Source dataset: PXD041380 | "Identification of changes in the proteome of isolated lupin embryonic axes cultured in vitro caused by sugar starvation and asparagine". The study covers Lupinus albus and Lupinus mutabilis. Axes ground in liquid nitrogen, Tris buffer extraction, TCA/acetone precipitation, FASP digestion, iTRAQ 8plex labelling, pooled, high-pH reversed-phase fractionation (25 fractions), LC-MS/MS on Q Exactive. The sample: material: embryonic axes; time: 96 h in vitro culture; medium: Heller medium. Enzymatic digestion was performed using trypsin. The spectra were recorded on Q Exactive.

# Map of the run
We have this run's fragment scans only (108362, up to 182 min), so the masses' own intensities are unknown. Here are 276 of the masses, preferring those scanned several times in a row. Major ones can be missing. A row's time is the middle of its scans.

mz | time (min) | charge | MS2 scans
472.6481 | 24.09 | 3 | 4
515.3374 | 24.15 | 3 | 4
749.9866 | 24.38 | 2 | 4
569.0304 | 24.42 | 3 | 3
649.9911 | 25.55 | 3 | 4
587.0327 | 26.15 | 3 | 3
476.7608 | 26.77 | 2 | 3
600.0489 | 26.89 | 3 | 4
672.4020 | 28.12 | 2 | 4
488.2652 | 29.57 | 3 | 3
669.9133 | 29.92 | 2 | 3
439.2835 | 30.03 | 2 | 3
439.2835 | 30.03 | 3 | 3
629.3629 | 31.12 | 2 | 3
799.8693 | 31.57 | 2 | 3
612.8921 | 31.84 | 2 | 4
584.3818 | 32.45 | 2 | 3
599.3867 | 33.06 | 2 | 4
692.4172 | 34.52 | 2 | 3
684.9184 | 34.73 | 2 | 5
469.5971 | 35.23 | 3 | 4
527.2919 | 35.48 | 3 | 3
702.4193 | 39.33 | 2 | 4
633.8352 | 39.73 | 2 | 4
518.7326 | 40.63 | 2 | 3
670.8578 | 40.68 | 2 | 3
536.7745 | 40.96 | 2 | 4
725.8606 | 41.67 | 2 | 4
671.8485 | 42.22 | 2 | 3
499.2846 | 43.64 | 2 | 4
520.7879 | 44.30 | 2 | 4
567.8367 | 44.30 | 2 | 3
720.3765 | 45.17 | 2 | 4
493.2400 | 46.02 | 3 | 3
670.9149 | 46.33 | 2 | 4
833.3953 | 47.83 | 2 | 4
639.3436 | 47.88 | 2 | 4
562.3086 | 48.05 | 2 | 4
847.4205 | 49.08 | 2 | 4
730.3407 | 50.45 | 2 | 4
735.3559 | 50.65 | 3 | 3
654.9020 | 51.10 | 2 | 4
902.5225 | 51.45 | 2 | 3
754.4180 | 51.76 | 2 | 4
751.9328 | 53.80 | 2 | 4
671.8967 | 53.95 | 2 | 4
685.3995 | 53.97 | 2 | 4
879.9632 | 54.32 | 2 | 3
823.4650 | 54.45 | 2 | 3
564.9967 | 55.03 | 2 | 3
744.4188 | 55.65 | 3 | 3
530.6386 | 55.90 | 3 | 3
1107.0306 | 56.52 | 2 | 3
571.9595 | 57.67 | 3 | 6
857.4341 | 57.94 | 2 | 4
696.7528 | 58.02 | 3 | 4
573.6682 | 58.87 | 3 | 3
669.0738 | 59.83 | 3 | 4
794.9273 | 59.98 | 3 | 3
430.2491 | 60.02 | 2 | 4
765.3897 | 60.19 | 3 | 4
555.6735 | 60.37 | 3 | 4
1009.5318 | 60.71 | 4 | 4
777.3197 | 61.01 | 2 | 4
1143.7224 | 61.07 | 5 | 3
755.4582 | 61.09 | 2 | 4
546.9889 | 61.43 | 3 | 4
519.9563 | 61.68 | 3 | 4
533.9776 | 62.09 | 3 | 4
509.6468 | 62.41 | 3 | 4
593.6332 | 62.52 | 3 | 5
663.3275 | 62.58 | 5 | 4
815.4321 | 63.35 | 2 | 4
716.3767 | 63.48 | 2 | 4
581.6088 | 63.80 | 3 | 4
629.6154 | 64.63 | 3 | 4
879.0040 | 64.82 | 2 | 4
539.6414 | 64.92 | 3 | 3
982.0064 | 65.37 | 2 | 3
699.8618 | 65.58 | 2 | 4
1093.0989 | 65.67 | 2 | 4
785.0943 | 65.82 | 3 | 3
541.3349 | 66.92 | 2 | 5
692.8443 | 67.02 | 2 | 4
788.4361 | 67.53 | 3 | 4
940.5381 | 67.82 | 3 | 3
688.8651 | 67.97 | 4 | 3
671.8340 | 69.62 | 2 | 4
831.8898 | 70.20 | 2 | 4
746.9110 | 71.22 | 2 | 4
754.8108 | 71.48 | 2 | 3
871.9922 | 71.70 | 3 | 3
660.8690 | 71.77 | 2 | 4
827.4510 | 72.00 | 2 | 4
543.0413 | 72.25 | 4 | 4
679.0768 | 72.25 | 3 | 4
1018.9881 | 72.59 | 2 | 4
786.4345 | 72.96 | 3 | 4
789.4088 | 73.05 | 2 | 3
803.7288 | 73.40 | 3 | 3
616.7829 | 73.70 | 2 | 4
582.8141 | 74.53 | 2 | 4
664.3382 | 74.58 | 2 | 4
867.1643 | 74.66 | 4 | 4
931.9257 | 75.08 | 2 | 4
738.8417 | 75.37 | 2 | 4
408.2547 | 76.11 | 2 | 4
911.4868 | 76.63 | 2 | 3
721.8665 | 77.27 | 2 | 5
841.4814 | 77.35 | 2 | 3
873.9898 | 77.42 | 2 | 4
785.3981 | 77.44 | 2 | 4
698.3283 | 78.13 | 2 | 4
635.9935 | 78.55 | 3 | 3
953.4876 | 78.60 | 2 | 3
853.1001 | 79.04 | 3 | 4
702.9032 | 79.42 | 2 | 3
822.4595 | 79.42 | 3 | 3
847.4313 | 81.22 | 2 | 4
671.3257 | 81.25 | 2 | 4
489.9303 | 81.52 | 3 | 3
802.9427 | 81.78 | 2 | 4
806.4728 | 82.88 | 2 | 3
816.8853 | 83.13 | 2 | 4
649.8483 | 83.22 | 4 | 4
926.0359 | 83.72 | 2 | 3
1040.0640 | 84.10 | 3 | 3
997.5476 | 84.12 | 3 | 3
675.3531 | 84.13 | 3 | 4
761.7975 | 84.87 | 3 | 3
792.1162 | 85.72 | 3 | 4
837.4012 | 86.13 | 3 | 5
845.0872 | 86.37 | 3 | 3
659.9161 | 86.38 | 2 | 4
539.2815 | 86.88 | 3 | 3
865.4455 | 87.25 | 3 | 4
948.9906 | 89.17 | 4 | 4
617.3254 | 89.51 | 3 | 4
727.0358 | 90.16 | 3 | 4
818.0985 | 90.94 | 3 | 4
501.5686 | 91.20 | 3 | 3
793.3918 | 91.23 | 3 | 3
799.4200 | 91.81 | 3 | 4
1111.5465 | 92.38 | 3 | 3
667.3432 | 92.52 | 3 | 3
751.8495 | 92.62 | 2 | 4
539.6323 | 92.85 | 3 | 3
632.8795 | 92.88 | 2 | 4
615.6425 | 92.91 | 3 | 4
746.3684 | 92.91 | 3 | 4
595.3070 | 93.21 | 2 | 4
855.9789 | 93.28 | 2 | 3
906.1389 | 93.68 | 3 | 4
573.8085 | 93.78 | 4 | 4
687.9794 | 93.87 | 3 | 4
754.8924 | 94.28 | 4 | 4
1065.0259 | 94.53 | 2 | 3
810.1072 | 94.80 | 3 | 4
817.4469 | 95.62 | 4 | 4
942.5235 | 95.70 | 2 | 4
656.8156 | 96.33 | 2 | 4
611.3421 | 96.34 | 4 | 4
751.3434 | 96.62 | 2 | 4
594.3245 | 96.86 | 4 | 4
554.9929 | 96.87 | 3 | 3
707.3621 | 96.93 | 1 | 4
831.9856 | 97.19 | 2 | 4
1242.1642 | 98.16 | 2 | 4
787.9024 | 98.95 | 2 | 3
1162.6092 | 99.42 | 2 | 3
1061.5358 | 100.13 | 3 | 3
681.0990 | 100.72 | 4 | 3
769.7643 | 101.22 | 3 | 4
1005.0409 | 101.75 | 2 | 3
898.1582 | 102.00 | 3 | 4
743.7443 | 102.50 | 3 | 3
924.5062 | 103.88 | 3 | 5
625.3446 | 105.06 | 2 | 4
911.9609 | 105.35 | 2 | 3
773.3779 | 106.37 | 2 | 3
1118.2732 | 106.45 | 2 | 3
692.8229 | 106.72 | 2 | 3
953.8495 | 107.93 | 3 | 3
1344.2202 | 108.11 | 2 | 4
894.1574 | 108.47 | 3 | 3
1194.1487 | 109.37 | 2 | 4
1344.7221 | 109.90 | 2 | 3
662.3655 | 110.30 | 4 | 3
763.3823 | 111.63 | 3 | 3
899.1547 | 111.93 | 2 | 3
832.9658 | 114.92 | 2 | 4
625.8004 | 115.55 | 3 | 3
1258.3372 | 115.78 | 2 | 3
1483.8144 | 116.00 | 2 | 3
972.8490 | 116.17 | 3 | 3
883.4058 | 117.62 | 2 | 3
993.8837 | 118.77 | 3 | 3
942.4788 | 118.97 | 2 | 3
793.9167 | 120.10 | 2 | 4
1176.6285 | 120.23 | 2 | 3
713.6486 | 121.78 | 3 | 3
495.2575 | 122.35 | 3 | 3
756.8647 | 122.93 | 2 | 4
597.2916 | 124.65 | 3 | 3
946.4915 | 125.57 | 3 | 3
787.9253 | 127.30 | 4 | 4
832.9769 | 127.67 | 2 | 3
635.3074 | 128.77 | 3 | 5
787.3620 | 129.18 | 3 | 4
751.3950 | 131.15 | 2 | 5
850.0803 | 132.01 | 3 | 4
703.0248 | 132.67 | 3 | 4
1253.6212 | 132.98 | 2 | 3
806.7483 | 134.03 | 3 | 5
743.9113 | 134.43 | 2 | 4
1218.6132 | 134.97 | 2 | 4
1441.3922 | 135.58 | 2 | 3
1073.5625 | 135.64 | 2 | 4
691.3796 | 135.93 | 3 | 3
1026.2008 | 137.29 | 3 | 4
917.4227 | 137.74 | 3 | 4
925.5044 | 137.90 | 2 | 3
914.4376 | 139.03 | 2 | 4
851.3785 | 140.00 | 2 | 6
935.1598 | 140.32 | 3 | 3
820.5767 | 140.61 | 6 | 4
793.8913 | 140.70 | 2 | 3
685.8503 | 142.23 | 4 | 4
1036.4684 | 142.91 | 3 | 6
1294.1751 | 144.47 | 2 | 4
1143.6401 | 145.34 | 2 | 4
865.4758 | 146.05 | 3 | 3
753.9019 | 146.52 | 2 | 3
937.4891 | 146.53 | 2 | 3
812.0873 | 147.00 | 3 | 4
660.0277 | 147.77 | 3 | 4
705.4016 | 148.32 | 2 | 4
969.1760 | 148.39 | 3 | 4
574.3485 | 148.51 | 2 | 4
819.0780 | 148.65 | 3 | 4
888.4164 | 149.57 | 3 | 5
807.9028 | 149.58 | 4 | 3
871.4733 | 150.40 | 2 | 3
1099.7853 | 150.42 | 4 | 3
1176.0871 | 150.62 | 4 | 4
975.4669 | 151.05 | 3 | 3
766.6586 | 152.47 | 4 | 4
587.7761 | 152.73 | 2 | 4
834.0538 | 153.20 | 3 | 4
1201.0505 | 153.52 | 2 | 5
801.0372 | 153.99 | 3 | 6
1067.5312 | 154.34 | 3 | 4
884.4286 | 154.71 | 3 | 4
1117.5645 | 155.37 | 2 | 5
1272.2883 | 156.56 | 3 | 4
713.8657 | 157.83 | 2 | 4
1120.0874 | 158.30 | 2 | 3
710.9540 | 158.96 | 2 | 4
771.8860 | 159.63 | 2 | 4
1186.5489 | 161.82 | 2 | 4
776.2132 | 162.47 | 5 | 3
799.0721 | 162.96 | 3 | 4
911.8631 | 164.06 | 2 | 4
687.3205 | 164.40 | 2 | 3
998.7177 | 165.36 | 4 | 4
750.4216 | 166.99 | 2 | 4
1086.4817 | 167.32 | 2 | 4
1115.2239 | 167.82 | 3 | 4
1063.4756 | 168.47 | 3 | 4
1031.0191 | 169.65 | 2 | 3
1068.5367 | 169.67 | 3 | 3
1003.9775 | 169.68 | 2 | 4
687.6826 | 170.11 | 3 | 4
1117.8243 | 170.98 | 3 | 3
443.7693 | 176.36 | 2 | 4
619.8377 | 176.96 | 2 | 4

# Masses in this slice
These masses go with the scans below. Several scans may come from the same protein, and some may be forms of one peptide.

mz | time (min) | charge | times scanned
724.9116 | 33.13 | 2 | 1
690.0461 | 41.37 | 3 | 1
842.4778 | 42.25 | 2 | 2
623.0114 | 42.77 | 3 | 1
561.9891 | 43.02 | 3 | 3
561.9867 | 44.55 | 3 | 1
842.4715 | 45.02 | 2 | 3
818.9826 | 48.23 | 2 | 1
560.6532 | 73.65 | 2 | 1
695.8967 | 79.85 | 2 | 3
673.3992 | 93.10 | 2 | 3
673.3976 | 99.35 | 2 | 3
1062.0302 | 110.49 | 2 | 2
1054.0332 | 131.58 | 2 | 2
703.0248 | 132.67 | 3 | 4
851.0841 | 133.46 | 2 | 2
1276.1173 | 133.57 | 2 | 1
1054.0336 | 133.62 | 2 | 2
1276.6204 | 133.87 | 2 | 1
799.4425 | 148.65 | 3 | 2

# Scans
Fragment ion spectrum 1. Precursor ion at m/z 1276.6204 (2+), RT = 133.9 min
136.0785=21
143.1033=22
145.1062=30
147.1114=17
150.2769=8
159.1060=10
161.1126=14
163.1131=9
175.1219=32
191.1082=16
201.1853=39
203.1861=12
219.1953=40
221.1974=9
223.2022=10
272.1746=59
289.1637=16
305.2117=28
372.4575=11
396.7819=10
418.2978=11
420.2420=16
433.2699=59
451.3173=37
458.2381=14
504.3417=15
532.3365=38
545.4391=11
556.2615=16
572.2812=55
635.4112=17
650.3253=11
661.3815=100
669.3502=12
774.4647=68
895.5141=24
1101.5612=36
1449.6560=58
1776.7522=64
Putative IDs:
1) (+304.21)-QVEIPDDFPFEIEDNPGER picked at isotope +2 | highly likely
From: Mitochondrial glycoprotein (LLUT_LOCUS5536, A0AAV1W5E9, Lupinus luteus)
Explained peaks:
| m/z | ion |
|---|---|
| 175.1219 | y1 +R |
| 458.2381 | y4 +PGE |
| 572.2812 | y5 +N |
| 1449.6560 | y12 |
| 1776.7522 | y15 +PDD |
| 433.2699 | b1 +(+304.21)-Q |
| 532.3365 | b2 +V |
| 661.3815 | b3 +E |
| 774.4647 | b4 +I |
| 1101.5612 | b7 +PDD |
| 504.3417 | a2 |
| 305.2117 | whole tag |

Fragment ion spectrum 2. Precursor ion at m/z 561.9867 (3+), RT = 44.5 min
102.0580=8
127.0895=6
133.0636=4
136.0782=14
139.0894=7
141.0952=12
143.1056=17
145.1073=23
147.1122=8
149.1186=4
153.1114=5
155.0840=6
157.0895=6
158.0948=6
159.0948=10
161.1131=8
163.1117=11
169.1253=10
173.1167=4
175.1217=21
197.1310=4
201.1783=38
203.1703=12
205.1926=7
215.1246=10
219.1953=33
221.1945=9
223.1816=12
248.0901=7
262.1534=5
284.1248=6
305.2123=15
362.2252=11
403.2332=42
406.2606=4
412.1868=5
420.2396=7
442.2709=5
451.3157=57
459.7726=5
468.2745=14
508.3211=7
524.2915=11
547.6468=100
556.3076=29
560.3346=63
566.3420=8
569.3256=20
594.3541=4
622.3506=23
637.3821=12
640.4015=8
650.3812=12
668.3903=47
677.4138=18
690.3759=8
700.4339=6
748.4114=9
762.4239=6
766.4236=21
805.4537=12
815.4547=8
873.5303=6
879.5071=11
Putative IDs:
1) (+304.21)-YTVHIEADK(+304.21) | almost certain
From: Puromycin-sensitive aminopeptidase (LLUT_LOCUS14420, A0AAV1WVF8, Lupinus luteus)
Explained peaks:
| m/z | ion |
|---|---|
| 451.3157 | y1 +K(+304.21) |
| 566.3420 | y2 +D |
| 637.3821 | y3 +A |
| 766.4236 | y4 +E |
| 879.5071 | y5 +I |
| 468.2745 | b1 +(+304.21)-Y |
| 569.3256 | b2 +T |
| 668.3903 | b3 +V |
| 805.4537 | b4 +H |
| 403.2332 | b4²⁺ |
| 459.7726 | b5²⁺ +I |
| 524.2915 | b6²⁺ +E |
| 748.4114 | y4-H2O |
| 650.3812 | b3-H2O |
| 640.4015 | a3 |
| 556.3076 | precursor-NH3³⁺ |
| 136.0782 | Y immonium |
| 305.2123 | whole tag |

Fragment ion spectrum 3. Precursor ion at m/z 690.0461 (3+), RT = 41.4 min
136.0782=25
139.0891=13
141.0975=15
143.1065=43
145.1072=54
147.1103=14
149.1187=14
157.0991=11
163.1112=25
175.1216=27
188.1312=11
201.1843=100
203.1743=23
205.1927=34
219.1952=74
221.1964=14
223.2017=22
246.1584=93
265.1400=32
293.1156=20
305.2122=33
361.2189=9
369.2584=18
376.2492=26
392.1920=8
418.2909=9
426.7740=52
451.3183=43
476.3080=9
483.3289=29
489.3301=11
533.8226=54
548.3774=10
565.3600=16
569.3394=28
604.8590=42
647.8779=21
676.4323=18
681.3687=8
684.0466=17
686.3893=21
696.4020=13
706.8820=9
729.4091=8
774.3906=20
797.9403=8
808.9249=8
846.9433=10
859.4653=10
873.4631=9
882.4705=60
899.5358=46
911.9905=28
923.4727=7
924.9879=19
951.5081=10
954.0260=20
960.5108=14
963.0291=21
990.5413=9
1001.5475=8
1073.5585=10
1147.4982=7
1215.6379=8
Putative IDs:
1) (+304.21)-ALK(+304.21)EEDYHLDAR | almost certain
From: Puromycin-sensitive aminopeptidase (LLUT_LOCUS14420, A0AAV1WVF8, Lupinus luteus)
Explained peaks:
| m/z | ion |
|---|---|
| 175.1216 | y1 +R |
| 246.1584 | y2 +A |
| 774.3906 | y6 |
| 1147.4982 | y9 +EED |
| 846.9433 | y11²⁺ +LK(+304.21) |
| 376.2492 | b1 +(+304.21)-A |
| 489.3301 | b2 +L |
| 647.8779 | b6²⁺ |
| 729.4091 | b7²⁺ +Y |
| 797.9403 | b8²⁺ +H |
| 911.9905 | b10²⁺ +LD |
| 684.0466 | precursor-H2O³⁺ |
| 136.0782 | Y immonium |
| 305.2122 | whole tag |

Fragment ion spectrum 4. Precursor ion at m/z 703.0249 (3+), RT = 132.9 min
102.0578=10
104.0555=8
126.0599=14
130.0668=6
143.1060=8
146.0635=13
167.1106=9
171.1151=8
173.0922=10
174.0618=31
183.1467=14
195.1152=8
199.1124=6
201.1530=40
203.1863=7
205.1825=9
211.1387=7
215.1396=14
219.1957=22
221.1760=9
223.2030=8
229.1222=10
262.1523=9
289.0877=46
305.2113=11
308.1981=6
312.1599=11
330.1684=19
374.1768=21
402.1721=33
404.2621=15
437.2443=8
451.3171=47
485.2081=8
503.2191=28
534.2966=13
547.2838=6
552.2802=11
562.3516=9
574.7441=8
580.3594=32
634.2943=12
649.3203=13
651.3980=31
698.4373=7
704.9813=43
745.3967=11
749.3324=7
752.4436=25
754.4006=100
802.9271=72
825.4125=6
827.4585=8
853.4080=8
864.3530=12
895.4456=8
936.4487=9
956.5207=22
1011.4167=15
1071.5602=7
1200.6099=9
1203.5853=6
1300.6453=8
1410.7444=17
Putative IDs:
1) (+42.01)-MDLTPPPIEDGFTAEK(+304.21) | almost certain
From: Inosine-5'-monophosphate dehydrogenase (Lalb_Chr01g0015541, A0A6A4R3R1, Lupinus albus)
Explained peaks:
| m/z | ion |
|---|---|
| 451.3171 | y1 +K(+304.21) |
| 580.3594 | y2 +E |
| 651.3980 | y3 +A |
| 752.4436 | y4 +T |
| 956.5207 | y6 +GF |
| 1071.5602 | y7 +D |
| 1200.6099 | y8 +E |
| 1410.7444 | y10 +PI |
| 754.4006 | y11²⁺ +P |
| 802.9271 | y12²⁺ +P |
| 174.0618 | b1 +(+42.01)-M |
| 289.0877 | b2 +D |
| 402.1721 | b3 +L |
| 503.2191 | b4 +T |
| 562.3516 | y2-H2O |
| 745.3967 | y11-H2O²⁺ |
| 485.2081 | b4-H2O |
| 146.0635 | a1 |
| 374.1768 | a3 |
| 173.0922 | internal-TA |
| 215.1396 | internal-LT |
| 308.1981 | internal-PPI |
| 330.1684 | internal-DLT |
| 649.3203 | internal-PPPIED |
| 104.0555 | M immonium |
| 305.2113 | whole tag |

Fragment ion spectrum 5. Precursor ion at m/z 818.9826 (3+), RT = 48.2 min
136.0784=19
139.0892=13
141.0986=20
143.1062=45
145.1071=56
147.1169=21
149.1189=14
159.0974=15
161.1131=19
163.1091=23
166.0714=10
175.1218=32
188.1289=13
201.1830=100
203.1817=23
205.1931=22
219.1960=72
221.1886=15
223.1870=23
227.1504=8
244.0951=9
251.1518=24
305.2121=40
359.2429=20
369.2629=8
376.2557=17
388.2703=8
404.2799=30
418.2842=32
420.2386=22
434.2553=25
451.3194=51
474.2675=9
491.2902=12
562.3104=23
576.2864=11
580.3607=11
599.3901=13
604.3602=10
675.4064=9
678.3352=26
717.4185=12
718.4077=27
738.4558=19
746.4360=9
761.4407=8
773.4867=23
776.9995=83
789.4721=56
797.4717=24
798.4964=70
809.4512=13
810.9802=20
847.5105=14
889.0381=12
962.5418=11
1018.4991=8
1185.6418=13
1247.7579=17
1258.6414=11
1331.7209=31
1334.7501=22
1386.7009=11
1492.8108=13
Putative IDs: no reliable match

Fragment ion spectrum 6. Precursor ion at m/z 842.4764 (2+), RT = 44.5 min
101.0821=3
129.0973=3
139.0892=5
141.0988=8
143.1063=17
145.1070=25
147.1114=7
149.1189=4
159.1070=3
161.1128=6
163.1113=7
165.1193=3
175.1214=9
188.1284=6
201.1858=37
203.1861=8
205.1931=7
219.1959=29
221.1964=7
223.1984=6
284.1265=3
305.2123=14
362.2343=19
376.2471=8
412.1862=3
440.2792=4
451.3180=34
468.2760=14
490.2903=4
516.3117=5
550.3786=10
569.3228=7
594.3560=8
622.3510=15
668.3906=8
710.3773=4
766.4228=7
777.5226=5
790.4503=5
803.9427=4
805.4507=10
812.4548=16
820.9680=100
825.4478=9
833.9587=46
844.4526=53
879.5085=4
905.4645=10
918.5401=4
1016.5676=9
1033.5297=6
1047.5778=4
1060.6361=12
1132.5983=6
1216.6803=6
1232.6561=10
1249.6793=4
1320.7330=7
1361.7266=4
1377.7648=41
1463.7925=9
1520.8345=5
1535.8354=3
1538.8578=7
Same neutral mass as scan 2, at another charge and at about the same time. The peaks in common include that scan's b1, b2, b3, b4, y1, y4 and y5.
Putative IDs:
1) (+304.21)-YTVHIEADK(+304.21) | almost certain
From: Puromycin-sensitive aminopeptidase (LLUT_LOCUS14420, A0AAV1WVF8, Lupinus luteus)
Explained peaks:
| m/z | ion |
|---|---|
| 451.3180 | y1 +K(+304.21) |
| 766.4228 | y4 +EAD |
| 879.5085 | y5 +I |
| 1016.5676 | y6 +H |
| 1216.6803 | y8 +TV |
| 468.2760 | b1 +(+304.21)-Y |
| 569.3228 | b2 +T |
| 668.3906 | b3 +V |
| 805.4507 | b4 +H |
| 918.5401 | b5 +I |
| 1047.5778 | b6 +E |
| 440.2792 | a1 |
| 833.9587 | precursor-NH3²⁺ |
| 305.2123 | whole tag |
Another precursor seems to contribute: (+304.21)-GPYPADQVVK(+304.21), charge 2, m/z 841.49; its peaks: b3 622.3510, b6 905.4645, b7 1033.5297, y7 1060.6361, b8 1132.5983

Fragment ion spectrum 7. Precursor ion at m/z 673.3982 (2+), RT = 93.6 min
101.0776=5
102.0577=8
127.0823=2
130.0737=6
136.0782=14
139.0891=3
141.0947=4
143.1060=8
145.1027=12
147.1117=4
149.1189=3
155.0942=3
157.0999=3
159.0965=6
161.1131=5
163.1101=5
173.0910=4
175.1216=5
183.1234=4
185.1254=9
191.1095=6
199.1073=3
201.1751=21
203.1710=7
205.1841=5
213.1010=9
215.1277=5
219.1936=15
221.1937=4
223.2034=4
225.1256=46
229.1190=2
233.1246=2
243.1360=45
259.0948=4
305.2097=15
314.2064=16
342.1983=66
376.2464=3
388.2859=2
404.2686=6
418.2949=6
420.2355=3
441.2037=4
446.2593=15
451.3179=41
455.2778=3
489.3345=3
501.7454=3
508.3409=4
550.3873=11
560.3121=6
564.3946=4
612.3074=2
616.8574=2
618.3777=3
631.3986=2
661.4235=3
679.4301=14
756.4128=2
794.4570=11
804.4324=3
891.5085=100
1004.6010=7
Putative IDs:
1) (+42.01)-SLVIPDEVK(+304.21) | almost certain
From: Uncharacterized protein (LLUT_LOCUS1200, A0AAV1VSZ3, Lupinus luteus)
Explained peaks:
| m/z | ion |
|---|---|
| 451.3179 | y1 +K(+304.21) |
| 550.3873 | y2 +V |
| 679.4301 | y3 +E |
| 794.4570 | y4 +D |
| 891.5085 | y5 +P |
| 446.2593 | y5²⁺ |
| 1004.6010 | y6 +I |
| 243.1360 | b2 +(+42.01)-SL |
| 342.1983 | b3 +V |
| 661.4235 | y3-H2O |
| 225.1256 | b2-H2O |
| 314.2064 | a3 |
| 229.1190 | internal-EV |

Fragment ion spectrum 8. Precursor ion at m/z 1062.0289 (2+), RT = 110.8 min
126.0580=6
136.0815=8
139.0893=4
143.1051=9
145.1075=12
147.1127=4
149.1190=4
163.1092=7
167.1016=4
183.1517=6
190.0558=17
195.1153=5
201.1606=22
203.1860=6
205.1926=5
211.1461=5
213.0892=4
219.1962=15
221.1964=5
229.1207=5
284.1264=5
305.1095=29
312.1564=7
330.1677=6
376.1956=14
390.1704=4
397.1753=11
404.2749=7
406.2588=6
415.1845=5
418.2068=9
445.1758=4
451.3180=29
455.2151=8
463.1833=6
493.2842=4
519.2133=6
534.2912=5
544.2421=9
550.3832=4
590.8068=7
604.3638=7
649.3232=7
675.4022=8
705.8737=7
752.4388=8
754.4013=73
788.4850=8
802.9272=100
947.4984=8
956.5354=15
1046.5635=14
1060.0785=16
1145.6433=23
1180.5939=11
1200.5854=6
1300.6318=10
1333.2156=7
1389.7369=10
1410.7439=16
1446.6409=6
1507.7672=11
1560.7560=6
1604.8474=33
Against scan 4, the neutral mass is about 15.99 Da heavier. The peaks in common include that scan's y1, y4, y6, y10, y11²⁺ and y12²⁺. Shifted by that mass: that scan's b1 to 190.0558, b4 to 519.2133.
Putative IDs:
1) (+42.01)-M(+15.99)DLTPPPIEDGFTAEK(+304.21) | almost certain
From: Inosine-5'-monophosphate dehydrogenase (Lalb_Chr01g0015541, A0A6A4R3R1, Lupinus albus)
Explained peaks:
| m/z | ion |
|---|---|
| 451.3180 | y1 +K(+304.21) |
| 752.4388 | y4 +TAE |
| 956.5354 | y6 +GF |
| 1410.7439 | y10 |
| 705.8737 | y10²⁺ |
| 754.4013 | y11²⁺ +P |
| 1604.8474 | y12 +P |
| 802.9272 | y12²⁺ |
| 190.0558 | b1 +(+42.01)-M(+15.99) |
| 519.2133 | b4 +DLT |
| 455.2151 | b4-CH4SO |
| 649.3232 | b6-CH4SO |
| 390.1704 | a3 |
| 211.1461 | internal-PI |
| 312.1564 | internal-DLT-H2O |
| 330.1677 | internal-DLT |
| 415.1845 | internal-IEDG |
| 534.2912 | internal-PPPIE |

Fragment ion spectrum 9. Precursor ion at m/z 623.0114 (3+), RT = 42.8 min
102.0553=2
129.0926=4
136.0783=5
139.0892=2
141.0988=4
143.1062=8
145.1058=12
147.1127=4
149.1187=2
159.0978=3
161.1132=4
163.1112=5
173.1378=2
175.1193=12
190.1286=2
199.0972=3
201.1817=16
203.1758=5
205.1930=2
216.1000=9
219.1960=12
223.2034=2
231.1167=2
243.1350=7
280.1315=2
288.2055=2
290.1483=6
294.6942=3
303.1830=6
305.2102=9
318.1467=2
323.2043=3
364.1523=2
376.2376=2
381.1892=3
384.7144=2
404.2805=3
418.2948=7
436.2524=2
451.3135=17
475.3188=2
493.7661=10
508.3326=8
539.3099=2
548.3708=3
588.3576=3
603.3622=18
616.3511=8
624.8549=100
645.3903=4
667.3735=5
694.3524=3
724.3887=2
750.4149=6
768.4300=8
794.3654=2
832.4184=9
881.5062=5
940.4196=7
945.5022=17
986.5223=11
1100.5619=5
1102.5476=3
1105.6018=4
Putative IDs:
1) (+304.21)-FSQTLPEDGHK(+304.21) | almost certain
From: acid phosphatase (Lalb_Chr19g0136681, A0A6A4NHH3, Lupinus albus)
Explained peaks:
| m/z | ion |
|---|---|
| 451.3135 | y1 +K(+304.21) |
| 294.6942 | y2²⁺ +H |
| 645.3903 | y3 +G |
| 323.2043 | y3²⁺ |
| 986.5223 | y6 +PED |
| 493.7661 | y6²⁺ |
| 539.3099 | b2 +(+304.21)-FS |
| 667.3735 | b3 +Q |
| 768.4300 | b4 +T |
| 881.5062 | b5 +L |
| 750.4149 | b4-H2O |
| 102.0553 | E immonium |

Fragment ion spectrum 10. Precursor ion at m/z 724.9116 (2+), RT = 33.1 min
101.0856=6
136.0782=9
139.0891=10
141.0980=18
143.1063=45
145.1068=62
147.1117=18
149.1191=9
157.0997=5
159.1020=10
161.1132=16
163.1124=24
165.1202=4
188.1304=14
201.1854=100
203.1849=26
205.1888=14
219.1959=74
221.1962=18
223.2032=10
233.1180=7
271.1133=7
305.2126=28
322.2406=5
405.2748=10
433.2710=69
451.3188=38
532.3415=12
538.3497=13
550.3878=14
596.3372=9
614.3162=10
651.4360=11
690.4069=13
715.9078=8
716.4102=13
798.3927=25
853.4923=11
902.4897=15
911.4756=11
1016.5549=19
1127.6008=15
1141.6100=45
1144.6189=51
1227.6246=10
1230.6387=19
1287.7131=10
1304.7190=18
Putative IDs:
1) (+304.21)-QYSDISK(+304.21) | almost certain
From: Pentatricopeptide repeat-containing protein (LLUT_LOCUS13067, A0AAV1WSC5, Lupinus luteus)
Explained peaks:
| m/z | ion |
|---|---|
| 451.3188 | y1 +K(+304.21) |
| 538.3497 | y2 +S |
| 651.4360 | y3 +I |
| 853.4923 | y5 +SD |
| 1016.5549 | y6 +Y |
| 433.2710 | b1 +(+304.21)-Q |
| 596.3372 | b2 +Y |
| 798.3927 | b4 +SD |
| 911.4756 | b5 +I |
| 405.2748 | a1 |
| 715.9078 | precursor-H2O²⁺ |
| 305.2126 | whole tag |
| 716.4102 | precursor-H2O²⁺+i |

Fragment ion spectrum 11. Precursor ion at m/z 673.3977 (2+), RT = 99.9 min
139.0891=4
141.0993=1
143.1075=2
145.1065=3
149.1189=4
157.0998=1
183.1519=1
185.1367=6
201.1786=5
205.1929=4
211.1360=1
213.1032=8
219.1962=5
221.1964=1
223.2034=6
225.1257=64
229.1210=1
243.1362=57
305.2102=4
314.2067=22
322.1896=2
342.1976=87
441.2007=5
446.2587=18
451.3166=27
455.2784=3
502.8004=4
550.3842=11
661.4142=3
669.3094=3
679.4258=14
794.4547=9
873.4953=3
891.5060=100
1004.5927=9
The same precursor as scan 7, but 6 min later. Shared peaks include scan 7's b3, y1, y2, y3, y4, y5, y5²⁺ and y6.
Putative IDs:
1) (+42.01)-SLVIPDEVK(+304.21) | almost certain
From: Uncharacterized protein (LLUT_LOCUS1200, A0AAV1VSZ3, Lupinus luteus)
Explained peaks:
| m/z | ion |
|---|---|
| 451.3166 | y1 +K(+304.21) |
| 550.3842 | y2 +V |
| 679.4258 | y3 +E |
| 794.4547 | y4 +D |
| 891.5060 | y5 +P |
| 446.2587 | y5²⁺ |
| 1004.5927 | y6 +I |
| 502.8004 | y6²⁺ |
| 243.1362 | b2 +(+42.01)-SL |
| 342.1976 | b3 +V |
| 455.2784 | b4 +I |
| 661.4142 | y3-H2O |
| 873.4953 | y5-H2O |
| 225.1257 | b2-H2O |
| 314.2067 | a3 |
| 305.2102 | whole tag |

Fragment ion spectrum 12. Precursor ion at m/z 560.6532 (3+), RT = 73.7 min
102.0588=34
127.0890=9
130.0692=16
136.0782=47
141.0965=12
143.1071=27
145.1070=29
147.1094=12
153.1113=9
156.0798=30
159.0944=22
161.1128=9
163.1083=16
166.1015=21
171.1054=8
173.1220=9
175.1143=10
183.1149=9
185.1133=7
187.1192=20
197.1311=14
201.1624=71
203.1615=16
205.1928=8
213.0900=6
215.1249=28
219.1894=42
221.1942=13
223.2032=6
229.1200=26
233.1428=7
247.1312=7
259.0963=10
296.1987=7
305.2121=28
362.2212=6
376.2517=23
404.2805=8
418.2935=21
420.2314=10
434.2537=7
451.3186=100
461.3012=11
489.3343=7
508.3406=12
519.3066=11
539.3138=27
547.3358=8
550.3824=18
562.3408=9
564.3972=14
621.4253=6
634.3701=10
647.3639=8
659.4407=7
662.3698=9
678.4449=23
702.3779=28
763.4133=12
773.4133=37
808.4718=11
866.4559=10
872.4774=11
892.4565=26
Putative IDs:
1) (+304.21)-AYYAVEEVK(+304.21) | almost certain
From: Putative JAB1/MPN/MOV34 metalloenzyme domain, 26S Proteasome non-ATPase regulatory subunit 7/8 (Lalb_Chr20g0116581, A0A6A5NEW0, Lupinus albus)
Explained peaks:
| m/z | ion |
|---|---|
| 451.3186 | y1 +K(+304.21) |
| 550.3824 | y2 +V |
| 808.4718 | y4 +EE |
| 376.2517 | b1 +(+304.21)-A |
| 539.3138 | b2 +Y |
| 702.3779 | b3 +Y |
| 773.4133 | b4 +A |
| 872.4774 | b5 +V |
| 136.0782 | Y immonium |
| 305.2121 | whole tag |

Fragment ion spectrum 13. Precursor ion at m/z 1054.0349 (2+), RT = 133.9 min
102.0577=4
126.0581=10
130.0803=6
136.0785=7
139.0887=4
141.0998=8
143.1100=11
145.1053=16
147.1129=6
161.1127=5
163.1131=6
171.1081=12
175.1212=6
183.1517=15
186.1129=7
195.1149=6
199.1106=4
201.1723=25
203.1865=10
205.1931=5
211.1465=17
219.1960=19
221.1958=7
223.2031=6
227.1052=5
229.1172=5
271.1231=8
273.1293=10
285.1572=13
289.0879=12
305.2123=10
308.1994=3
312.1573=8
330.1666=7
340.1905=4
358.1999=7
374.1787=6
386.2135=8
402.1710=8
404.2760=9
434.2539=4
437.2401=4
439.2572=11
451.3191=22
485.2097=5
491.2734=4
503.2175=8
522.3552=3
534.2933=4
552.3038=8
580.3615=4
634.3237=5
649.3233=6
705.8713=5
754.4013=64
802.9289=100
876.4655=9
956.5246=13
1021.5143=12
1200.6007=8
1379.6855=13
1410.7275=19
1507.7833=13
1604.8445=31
The same neutral mass as scan 4, at another charge. Recurring here: scan 4's b4, y1, y2, y6, y8, y10, y11²⁺ and y12²⁺.
Putative IDs:
1) (+42.01)-MDLTPPPIEDGFTAEK(+304.21) | almost certain
From: Inosine-5'-monophosphate dehydrogenase (Lalb_Chr01g0015541, A0A6A4R3R1, Lupinus albus)
Explained peaks:
| m/z | ion |
|---|---|
| 451.3191 | y1 +K(+304.21) |
| 580.3615 | y2 +E |
| 956.5246 | y6 |
| 1200.6007 | y8 +ED |
| 1410.7275 | y10 +PI |
| 705.8713 | y10²⁺ |
| 1507.7833 | y11 +P |
| 754.4013 | y11²⁺ |
| 1604.8445 | y12 +P |
| 802.9289 | y12²⁺ |
| 289.0879 | b2 +(+42.01)-MD |
| 402.1710 | b3 +L |
| 503.2175 | b4 +T |
| 485.2097 | b4-H2O |
| 374.1787 | a3 |
| 195.1149 | internal-PP |
| 229.1172 | internal-DL |
| 308.1994 | internal-PPI |
| 312.1573 | internal-DLT-H2O |
| 330.1666 | internal-DLT |
| 437.2401 | internal-PPIE |
| 534.2933 | internal-PPPIE |
| 649.3233 | internal-PPPIED |
| 305.2123 | whole tag |

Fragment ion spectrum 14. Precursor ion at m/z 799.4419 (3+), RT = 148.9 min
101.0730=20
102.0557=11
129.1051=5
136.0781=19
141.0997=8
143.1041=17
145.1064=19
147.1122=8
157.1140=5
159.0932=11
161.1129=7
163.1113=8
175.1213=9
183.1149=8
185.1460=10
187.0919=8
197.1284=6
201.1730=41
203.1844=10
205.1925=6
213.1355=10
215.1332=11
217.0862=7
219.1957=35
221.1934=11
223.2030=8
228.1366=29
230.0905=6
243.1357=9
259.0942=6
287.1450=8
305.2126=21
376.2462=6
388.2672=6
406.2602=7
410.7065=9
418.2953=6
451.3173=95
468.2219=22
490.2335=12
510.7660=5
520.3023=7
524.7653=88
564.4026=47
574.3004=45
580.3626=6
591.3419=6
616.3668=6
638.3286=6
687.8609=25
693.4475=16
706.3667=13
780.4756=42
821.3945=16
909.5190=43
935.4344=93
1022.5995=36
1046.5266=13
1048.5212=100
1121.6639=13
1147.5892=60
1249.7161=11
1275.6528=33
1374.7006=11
Putative IDs: none found

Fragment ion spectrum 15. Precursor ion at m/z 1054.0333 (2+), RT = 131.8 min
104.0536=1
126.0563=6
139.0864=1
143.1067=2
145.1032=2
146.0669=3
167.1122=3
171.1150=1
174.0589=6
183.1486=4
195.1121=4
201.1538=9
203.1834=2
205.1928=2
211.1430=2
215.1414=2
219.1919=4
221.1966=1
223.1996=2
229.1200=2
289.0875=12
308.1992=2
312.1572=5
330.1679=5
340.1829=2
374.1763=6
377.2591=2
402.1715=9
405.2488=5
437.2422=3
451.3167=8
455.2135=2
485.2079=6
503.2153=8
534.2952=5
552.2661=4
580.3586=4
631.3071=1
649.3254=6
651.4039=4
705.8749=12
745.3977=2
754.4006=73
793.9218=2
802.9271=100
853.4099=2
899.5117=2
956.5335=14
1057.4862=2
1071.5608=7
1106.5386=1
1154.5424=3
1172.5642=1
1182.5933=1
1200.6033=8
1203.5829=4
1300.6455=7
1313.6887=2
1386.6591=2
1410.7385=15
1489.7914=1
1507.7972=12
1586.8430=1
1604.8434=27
The same neutral mass as scan 4, in a different charge state. The peaks in common include that scan's y2, y3, y6, y7, y8, y10, y11²⁺ and y12²⁺.
Putative IDs:
1) (+42.01)-MDLTPPPIEDGFTAEK(+304.21) | almost certain
From: Inosine-5'-monophosphate dehydrogenase (Lalb_Chr01g0015541, A0A6A4R3R1, Lupinus albus)
Explained peaks:
| m/z | ion |
|---|---|
| 451.3167 | y1 +K(+304.21) |
| 580.3586 | y2 +E |
| 651.4039 | y3 +A |
| 899.5117 | y5 +FT |
| 956.5335 | y6 +G |
| 1071.5608 | y7 +D |
| 1200.6033 | y8 +E |
| 1313.6887 | y9 +I |
| 1410.7385 | y10 +P |
| 705.8749 | y10²⁺ |
| 1507.7972 | y11 +P |
| 754.4006 | y11²⁺ |
| 1604.8434 | y12 +P |
| 802.9271 | y12²⁺ |
| 174.0589 | b1 +(+42.01)-M |
| 289.0875 | b2 +D |
| 402.1715 | b3 +L |
| 503.2153 | b4 +T |
| 1182.5933 | y8-H2O |
| 1489.7914 | y11-H2O |
| 745.3977 | y11-H2O²⁺ |
| 1586.8430 | y12-H2O |
| 793.9218 | y12-H2O²⁺ |
| 485.2079 | b4-H2O |
| 374.1763 | a3 |
| 183.1486 | internal-PI-CO |
| 195.1121 | internal-PP |
| 211.1430 | internal-PI |
| 229.1200 | internal-DL |
| 308.1992 | internal-PPI |
| 312.1572 | internal-DLT-H2O |
| 330.1679 | internal-DLT |
| 405.2488 | internal-PPPI |
| 437.2422 | internal-PPIE |
| 455.2135 | internal-PIED |
| 534.2952 | internal-PPPIE |
| 552.2661 | internal-PPIED |
| 104.0536 | M immonium |

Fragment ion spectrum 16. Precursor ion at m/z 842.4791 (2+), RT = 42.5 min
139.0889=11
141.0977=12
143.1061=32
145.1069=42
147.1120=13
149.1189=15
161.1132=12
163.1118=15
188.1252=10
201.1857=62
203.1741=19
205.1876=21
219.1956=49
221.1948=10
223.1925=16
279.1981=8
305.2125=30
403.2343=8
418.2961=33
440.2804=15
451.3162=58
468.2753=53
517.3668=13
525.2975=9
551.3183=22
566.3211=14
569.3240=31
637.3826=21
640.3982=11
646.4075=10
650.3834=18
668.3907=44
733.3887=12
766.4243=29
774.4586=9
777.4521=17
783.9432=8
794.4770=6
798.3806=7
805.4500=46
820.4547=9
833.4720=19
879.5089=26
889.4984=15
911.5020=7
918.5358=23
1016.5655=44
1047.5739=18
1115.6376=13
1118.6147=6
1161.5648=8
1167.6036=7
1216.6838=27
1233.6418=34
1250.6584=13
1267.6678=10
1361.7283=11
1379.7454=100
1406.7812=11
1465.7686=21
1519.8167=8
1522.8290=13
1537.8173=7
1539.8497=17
The same neutral mass as scan 2, in a different charge state, but 2 min earlier. The peaks in common include scan 2's b1, b2, b3, b4, y1, y3, y4 and y5.
Putative IDs:
1) (+304.21)-YTVHIEADK(+304.21) | almost certain
From: Puromycin-sensitive aminopeptidase (LLUT_LOCUS14420, A0AAV1WVF8, Lupinus luteus)
Explained peaks:
| m/z | ion |
|---|---|
| 451.3162 | y1 +K(+304.21) |
| 637.3826 | y3 +AD |
| 766.4243 | y4 +E |
| 879.5089 | y5 +I |
| 1016.5655 | y6 +H |
| 1115.6376 | y7 +V |
| 1216.6838 | y8 +T |
| 468.2753 | b1 +(+304.21)-Y |
| 569.3240 | b2 +T |
| 668.3907 | b3 +V |
| 805.4500 | b4 +H |
| 918.5358 | b5 +I |
| 1047.5739 | b6 +E |
| 1118.6147 | b7 +A |
| 1233.6418 | b8 +D |
| 551.3183 | b2-H2O |
| 650.3834 | b3-H2O |
| 440.2804 | a1 |
| 640.3982 | a3 |
| 777.4521 | a4 |
| 833.4720 | precursor-H2O²⁺ |
| 305.2125 | whole tag |

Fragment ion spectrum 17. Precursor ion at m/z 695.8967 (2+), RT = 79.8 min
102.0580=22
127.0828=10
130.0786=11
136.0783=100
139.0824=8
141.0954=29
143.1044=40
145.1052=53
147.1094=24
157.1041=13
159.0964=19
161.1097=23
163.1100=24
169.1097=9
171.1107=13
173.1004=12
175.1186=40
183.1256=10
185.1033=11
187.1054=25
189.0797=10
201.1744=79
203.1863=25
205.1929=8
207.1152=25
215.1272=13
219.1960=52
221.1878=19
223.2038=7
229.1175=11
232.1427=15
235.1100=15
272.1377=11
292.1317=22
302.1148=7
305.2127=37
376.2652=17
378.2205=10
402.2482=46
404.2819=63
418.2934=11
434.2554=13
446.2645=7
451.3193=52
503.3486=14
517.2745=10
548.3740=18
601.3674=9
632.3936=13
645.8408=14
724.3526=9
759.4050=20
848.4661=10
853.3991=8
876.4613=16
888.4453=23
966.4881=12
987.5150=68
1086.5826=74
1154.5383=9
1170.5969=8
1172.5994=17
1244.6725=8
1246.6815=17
Putative IDs:
1) (+304.21)-VVELEDINR | almost certain
From: RuvB-like helicase (Lalb_Chr15g0082591, A0A6A4PDL9, Lupinus albus)
Explained peaks:
| m/z | ion |
|---|---|
| 175.1186 | y1 +R |
| 402.2482 | y3 +IN |
| 517.2745 | y4 +D |
| 759.4050 | y6 +LE |
| 888.4453 | y7 +E |
| 987.5150 | y8 +V |
| 404.2819 | b1 +(+304.21)-V |
| 503.3486 | b2 +V |
| 632.3936 | b3 +E |
| 272.1377 | y2-NH3 |
| 305.2127 | whole tag |

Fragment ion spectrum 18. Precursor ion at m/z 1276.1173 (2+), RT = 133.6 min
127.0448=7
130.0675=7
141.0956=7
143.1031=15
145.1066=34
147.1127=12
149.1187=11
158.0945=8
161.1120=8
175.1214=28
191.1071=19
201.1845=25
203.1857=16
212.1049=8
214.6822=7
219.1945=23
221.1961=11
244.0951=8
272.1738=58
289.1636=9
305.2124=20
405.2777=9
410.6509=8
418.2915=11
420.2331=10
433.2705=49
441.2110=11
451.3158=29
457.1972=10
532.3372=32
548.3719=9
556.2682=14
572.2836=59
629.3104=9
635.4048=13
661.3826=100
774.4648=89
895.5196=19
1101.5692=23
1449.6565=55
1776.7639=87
Putative IDs:
1) (+304.21)-QVEIPDDFPFEIEDNPGER picked at isotope +1 | highly likely
From: Mitochondrial glycoprotein (LLUT_LOCUS5536, A0AAV1W5E9, Lupinus luteus)
Explained peaks:
| m/z | ion |
|---|---|
| 175.1214 | y1 +R |
| 572.2836 | y5 |
| 1449.6565 | y12 |
| 1776.7639 | y15 +PDD |
| 433.2705 | b1 +(+304.21)-Q |
| 532.3372 | b2 +V |
| 661.3826 | b3 +E |
| 774.4648 | b4 +I |
| 1101.5692 | b7 +PDD |
| 158.0945 | y1-NH3 |
| 441.2110 | y4-NH3 |
| 405.2777 | a1 |
| 305.2124 | whole tag |

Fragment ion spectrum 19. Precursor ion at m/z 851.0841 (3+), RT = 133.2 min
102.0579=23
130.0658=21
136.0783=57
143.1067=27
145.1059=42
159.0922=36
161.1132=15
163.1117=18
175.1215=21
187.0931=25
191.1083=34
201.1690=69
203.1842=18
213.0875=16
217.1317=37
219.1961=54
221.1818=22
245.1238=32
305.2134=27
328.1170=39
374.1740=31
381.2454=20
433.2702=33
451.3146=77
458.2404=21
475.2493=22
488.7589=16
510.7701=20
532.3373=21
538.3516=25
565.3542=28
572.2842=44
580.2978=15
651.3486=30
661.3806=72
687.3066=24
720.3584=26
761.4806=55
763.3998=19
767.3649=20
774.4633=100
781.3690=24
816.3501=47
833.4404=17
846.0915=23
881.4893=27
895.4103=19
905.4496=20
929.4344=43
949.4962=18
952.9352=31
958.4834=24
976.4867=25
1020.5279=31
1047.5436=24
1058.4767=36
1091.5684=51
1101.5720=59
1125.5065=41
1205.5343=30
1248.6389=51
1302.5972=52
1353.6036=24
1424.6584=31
Putative IDs:
1) (+304.21)-QVEIPDDFPFEIEDNPGER picked at isotope +1 | almost certain
From: Mitochondrial glycoprotein (LLUT_LOCUS5536, A0AAV1W5E9, Lupinus luteus)
Explained peaks:
| m/z | ion |
|---|---|
| 175.1215 | y1 +R |
| 458.2404 | y4 +PGE |
| 572.2842 | y5 +N |
| 687.3066 | y6 +D |
| 816.3501 | y7 +E |
| 929.4344 | y8 +I |
| 1058.4767 | y9 +E |
| 1205.5343 | y10 +F |
| 1302.5972 | y11 +P |
| 433.2702 | b1 +(+304.21)-Q |
| 532.3373 | b2 +V |
| 661.3806 | b3 +E |
| 774.4633 | b4 +I |
| 1101.5720 | b7 +PDD |
| 1248.6389 | b8 +F |
| 328.1170 | internal-PDD |
| 374.1740 | internal-PFE |
| 305.2134 | whole tag |

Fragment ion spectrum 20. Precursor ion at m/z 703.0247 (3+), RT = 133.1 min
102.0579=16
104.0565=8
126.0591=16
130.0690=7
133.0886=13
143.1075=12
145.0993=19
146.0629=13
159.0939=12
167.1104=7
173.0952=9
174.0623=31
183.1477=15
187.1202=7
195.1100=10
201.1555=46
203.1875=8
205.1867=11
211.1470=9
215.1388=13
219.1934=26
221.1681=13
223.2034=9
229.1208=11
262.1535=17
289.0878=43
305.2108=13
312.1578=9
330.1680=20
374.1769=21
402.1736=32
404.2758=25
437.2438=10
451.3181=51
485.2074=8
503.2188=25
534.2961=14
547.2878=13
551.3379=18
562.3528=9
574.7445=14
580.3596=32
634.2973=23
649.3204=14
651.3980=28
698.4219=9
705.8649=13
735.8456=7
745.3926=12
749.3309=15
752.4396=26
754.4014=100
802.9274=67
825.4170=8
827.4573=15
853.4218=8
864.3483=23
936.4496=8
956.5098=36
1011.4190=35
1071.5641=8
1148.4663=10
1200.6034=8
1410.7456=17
The same neutral mass as scan 15, in a different charge state. Shared peaks include scan 15's y2, y3, y7, y8, y10, y10²⁺, y11²⁺ and y12²⁺.
Putative IDs:
1) (+42.01)-MDLTPPPIEDGFTAEK(+304.21) | almost certain
From: Inosine-5'-monophosphate dehydrogenase (Lalb_Chr01g0015541, A0A6A4R3R1, Lupinus albus)
Explained peaks:
| m/z | ion |
|---|---|
| 451.3181 | y1 +K(+304.21) |
| 580.3596 | y2 +E |
| 651.3980 | y3 +A |
| 752.4396 | y4 +T |
| 1071.5641 | y7 +DGF |
| 1200.6034 | y8 +E |
| 1410.7456 | y10 +PI |
| 705.8649 | y10²⁺ |
| 754.4014 | y11²⁺ +P |
| 802.9274 | y12²⁺ +P |
| 289.0878 | b2 +(+42.01)-MD |
| 402.1736 | b3 +L |
| 503.2188 | b4 +T |
| 562.3528 | y2-H2O |
| 745.3926 | y11-H2O²⁺ |
| 485.2074 | b4-H2O |
| 146.0629 | a1 |
| 374.1769 | a3 |
| 215.1388 | internal-LT |
| 312.1578 | internal-DLT-H2O |
| 330.1680 | internal-DLT |
| 534.2961 | internal-PPPIE |
| 649.3204 | internal-PPPIED |
| 305.2108 | whole tag |
Another precursor seems to contribute: (+304.21)-VFFEEHFDDGWESR, charge 3, m/z 702.00; its peaks: y2 262.1535, y5 634.2973, b3 698.4219, b4 827.4573, y7 864.3483, b5 956.5098, y8 1011.4190

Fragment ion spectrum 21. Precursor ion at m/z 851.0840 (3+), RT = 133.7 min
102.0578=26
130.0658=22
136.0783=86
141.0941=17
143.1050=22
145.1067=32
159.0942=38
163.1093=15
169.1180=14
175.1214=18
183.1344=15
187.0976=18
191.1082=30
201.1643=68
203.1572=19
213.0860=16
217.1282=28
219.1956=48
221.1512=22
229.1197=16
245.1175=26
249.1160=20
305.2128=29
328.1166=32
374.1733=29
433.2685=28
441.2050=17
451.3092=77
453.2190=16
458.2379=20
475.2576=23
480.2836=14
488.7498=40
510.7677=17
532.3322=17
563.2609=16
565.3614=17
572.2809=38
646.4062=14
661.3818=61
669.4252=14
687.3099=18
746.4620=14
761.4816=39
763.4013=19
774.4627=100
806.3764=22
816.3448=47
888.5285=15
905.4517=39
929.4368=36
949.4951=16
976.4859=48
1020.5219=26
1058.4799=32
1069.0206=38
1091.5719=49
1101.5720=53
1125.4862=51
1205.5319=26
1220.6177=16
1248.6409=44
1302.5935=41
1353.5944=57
Putative IDs:
1) (+304.21)-QVEIPDDFPFEIEDNPGER picked at isotope +1 | almost certain
From: Mitochondrial glycoprotein (LLUT_LOCUS5536, A0AAV1W5E9, Lupinus luteus)
Explained peaks:
| m/z | ion |
|---|---|
| 175.1214 | y1 +R |
| 458.2379 | y4 +PGE |
| 572.2809 | y5 +N |
| 687.3099 | y6 +D |
| 816.3448 | y7 +E |
| 929.4368 | y8 +I |
| 1058.4799 | y9 +E |
| 1205.5319 | y10 +F |
| 1302.5935 | y11 +P |
| 433.2685 | b1 +(+304.21)-Q |
| 532.3322 | b2 +V |
| 661.3818 | b3 +E |
| 774.4627 | b4 +I |
| 1101.5720 | b7 +PDD |
| 1248.6409 | b8 +F |
| 441.2050 | y4-NH3 |
| 328.1166 | internal-PDD |
| 374.1733 | internal-PFE |
| 305.2128 | whole tag |

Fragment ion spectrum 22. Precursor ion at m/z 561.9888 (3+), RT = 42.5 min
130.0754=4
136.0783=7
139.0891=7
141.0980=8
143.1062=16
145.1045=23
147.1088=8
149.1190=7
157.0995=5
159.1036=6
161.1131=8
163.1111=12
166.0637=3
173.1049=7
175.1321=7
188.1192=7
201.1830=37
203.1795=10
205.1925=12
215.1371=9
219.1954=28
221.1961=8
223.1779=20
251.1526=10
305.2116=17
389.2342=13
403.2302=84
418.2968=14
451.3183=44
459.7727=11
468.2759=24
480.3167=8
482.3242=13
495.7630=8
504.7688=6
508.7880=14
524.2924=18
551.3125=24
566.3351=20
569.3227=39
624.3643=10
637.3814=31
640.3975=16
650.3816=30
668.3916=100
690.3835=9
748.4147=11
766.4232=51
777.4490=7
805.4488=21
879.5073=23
Same neutral mass as scan 16, at another charge and at about the same time. Shared peaks include that scan's b1, b2, b3, b4, y1, y3, y4 and y5.
Putative IDs:
1) (+304.21)-YTVHIEADK(+304.21) | almost certain
From: Puromycin-sensitive aminopeptidase (LLUT_LOCUS14420, A0AAV1WVF8, Lupinus luteus)
Explained peaks:
| m/z | ion |
|---|---|
| 451.3183 | y1 +K(+304.21) |
| 637.3814 | y3 +AD |
| 766.4232 | y4 +E |
| 879.5073 | y5 +I |
| 508.7880 | y6²⁺ +H |
| 468.2759 | b1 +(+304.21)-Y |
| 569.3227 | b2 +T |
| 668.3916 | b3 +V |
| 805.4488 | b4 +H |
| 403.2302 | b4²⁺ |
| 459.7727 | b5²⁺ +I |
| 524.2924 | b6²⁺ +E |
| 748.4147 | y4-H2O |
| 551.3125 | b2-H2O |
| 650.3816 | b3-H2O |
| 640.3975 | a3 |
| 251.1526 | internal-HI |
| 305.2116 | whole tag |

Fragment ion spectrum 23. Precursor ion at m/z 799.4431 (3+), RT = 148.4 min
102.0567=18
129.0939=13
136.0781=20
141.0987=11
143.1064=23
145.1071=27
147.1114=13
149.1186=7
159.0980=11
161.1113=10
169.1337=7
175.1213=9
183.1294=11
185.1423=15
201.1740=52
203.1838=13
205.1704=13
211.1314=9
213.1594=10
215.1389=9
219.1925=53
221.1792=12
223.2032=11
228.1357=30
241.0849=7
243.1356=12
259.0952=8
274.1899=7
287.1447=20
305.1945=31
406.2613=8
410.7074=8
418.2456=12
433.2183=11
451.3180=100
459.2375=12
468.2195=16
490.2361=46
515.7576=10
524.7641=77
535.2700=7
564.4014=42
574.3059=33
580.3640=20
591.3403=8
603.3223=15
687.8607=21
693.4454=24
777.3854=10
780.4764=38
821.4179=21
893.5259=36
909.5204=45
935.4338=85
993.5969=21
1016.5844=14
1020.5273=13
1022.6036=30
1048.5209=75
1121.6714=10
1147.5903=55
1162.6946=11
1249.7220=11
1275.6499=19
Putative IDs: no reliable match

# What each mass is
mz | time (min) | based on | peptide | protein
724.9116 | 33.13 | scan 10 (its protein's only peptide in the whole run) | (+304.21)-QYSDISK(+304.21) | Pentatricopeptide repeat-containing protein (A0AAV1WSC5) (rests on one peptide)
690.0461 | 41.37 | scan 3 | (+304.21)-ALK(+304.21)EEDYHLDAR | Puromycin-sensitive aminopeptidase (A0AAV1WVF8)
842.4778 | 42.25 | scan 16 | (+304.21)-YTVHIEADK(+304.21) | Puromycin-sensitive aminopeptidase (A0AAV1WVF8)
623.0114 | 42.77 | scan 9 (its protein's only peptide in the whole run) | (+304.21)-FSQTLPEDGHK(+304.21) | acid phosphatase (A0A6A4NHH3) (rests on one peptide)
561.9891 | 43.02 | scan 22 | (+304.21)-YTVHIEADK(+304.21) | Puromycin-sensitive aminopeptidase (A0AAV1WVF8)
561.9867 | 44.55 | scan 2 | (+304.21)-YTVHIEADK(+304.21) | Puromycin-sensitive aminopeptidase (A0AAV1WVF8)
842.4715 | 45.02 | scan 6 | (+304.21)-YTVHIEADK(+304.21) | Puromycin-sensitive aminopeptidase (A0AAV1WVF8)
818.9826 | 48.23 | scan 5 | unknown | -
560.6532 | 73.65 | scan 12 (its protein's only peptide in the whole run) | (+304.21)-AYYAVEEVK(+304.21) | Putative JAB1/MPN/MOV34 metalloenzyme domain, 26S Proteasome non-ATPase regulatory subunit 7/8 (A0A6A5NEW0) (rests on one peptide)
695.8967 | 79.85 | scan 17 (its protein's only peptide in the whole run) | (+304.21)-VVELEDINR | RuvB-like helicase (A0A6A4PDL9) (rests on one peptide)
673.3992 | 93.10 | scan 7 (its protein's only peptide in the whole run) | (+42.01)-SLVIPDEVK(+304.21) | Uncharacterized protein (A0AAV1VSZ3) (rests on one peptide)
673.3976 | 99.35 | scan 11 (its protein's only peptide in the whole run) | (+42.01)-SLVIPDEVK(+304.21) | Uncharacterized protein (A0AAV1VSZ3) (rests on one peptide)
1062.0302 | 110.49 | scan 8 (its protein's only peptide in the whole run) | (+42.01)-M(+15.99)DLTPPPIEDGFTAEK(+304.21) | Inosine-5'-monophosphate dehydrogenase (A0A6A4R3R1) (rests on one peptide)
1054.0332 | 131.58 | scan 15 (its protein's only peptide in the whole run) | (+42.01)-MDLTPPPIEDGFTAEK(+304.21) | Inosine-5'-monophosphate dehydrogenase (A0A6A4R3R1) (rests on one peptide)
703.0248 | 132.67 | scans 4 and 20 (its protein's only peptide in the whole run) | (+42.01)-MDLTPPPIEDGFTAEK(+304.21) | Inosine-5'-monophosphate dehydrogenase (A0A6A4R3R1) (rests on one peptide)
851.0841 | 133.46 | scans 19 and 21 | (+304.21)-QVEIPDDFPFEIEDNPGER picked at isotope +1 | Mitochondrial glycoprotein (A0AAV1W5E9)
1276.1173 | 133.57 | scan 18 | (+304.21)-QVEIPDDFPFEIEDNPGER picked at isotope +1 | Mitochondrial glycoprotein (A0AAV1W5E9)
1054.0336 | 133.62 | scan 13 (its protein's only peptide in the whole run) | (+42.01)-MDLTPPPIEDGFTAEK(+304.21) | Inosine-5'-monophosphate dehydrogenase (A0A6A4R3R1) (rests on one peptide)
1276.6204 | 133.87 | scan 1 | (+304.21)-QVEIPDDFPFEIEDNPGER picked at isotope +2 | Mitochondrial glycoprotein (A0AAV1W5E9)
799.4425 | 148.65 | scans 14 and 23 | unknown | -

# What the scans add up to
- Scans 2, 3, 6, 16 and 22: 2 peptides of Puromycin-sensitive aminopeptidase (LLUT_LOCUS14420, A0AAV1WVF8, Lupinus luteus). These scans cover residues 164-175 and 238-246 of its 983 residues.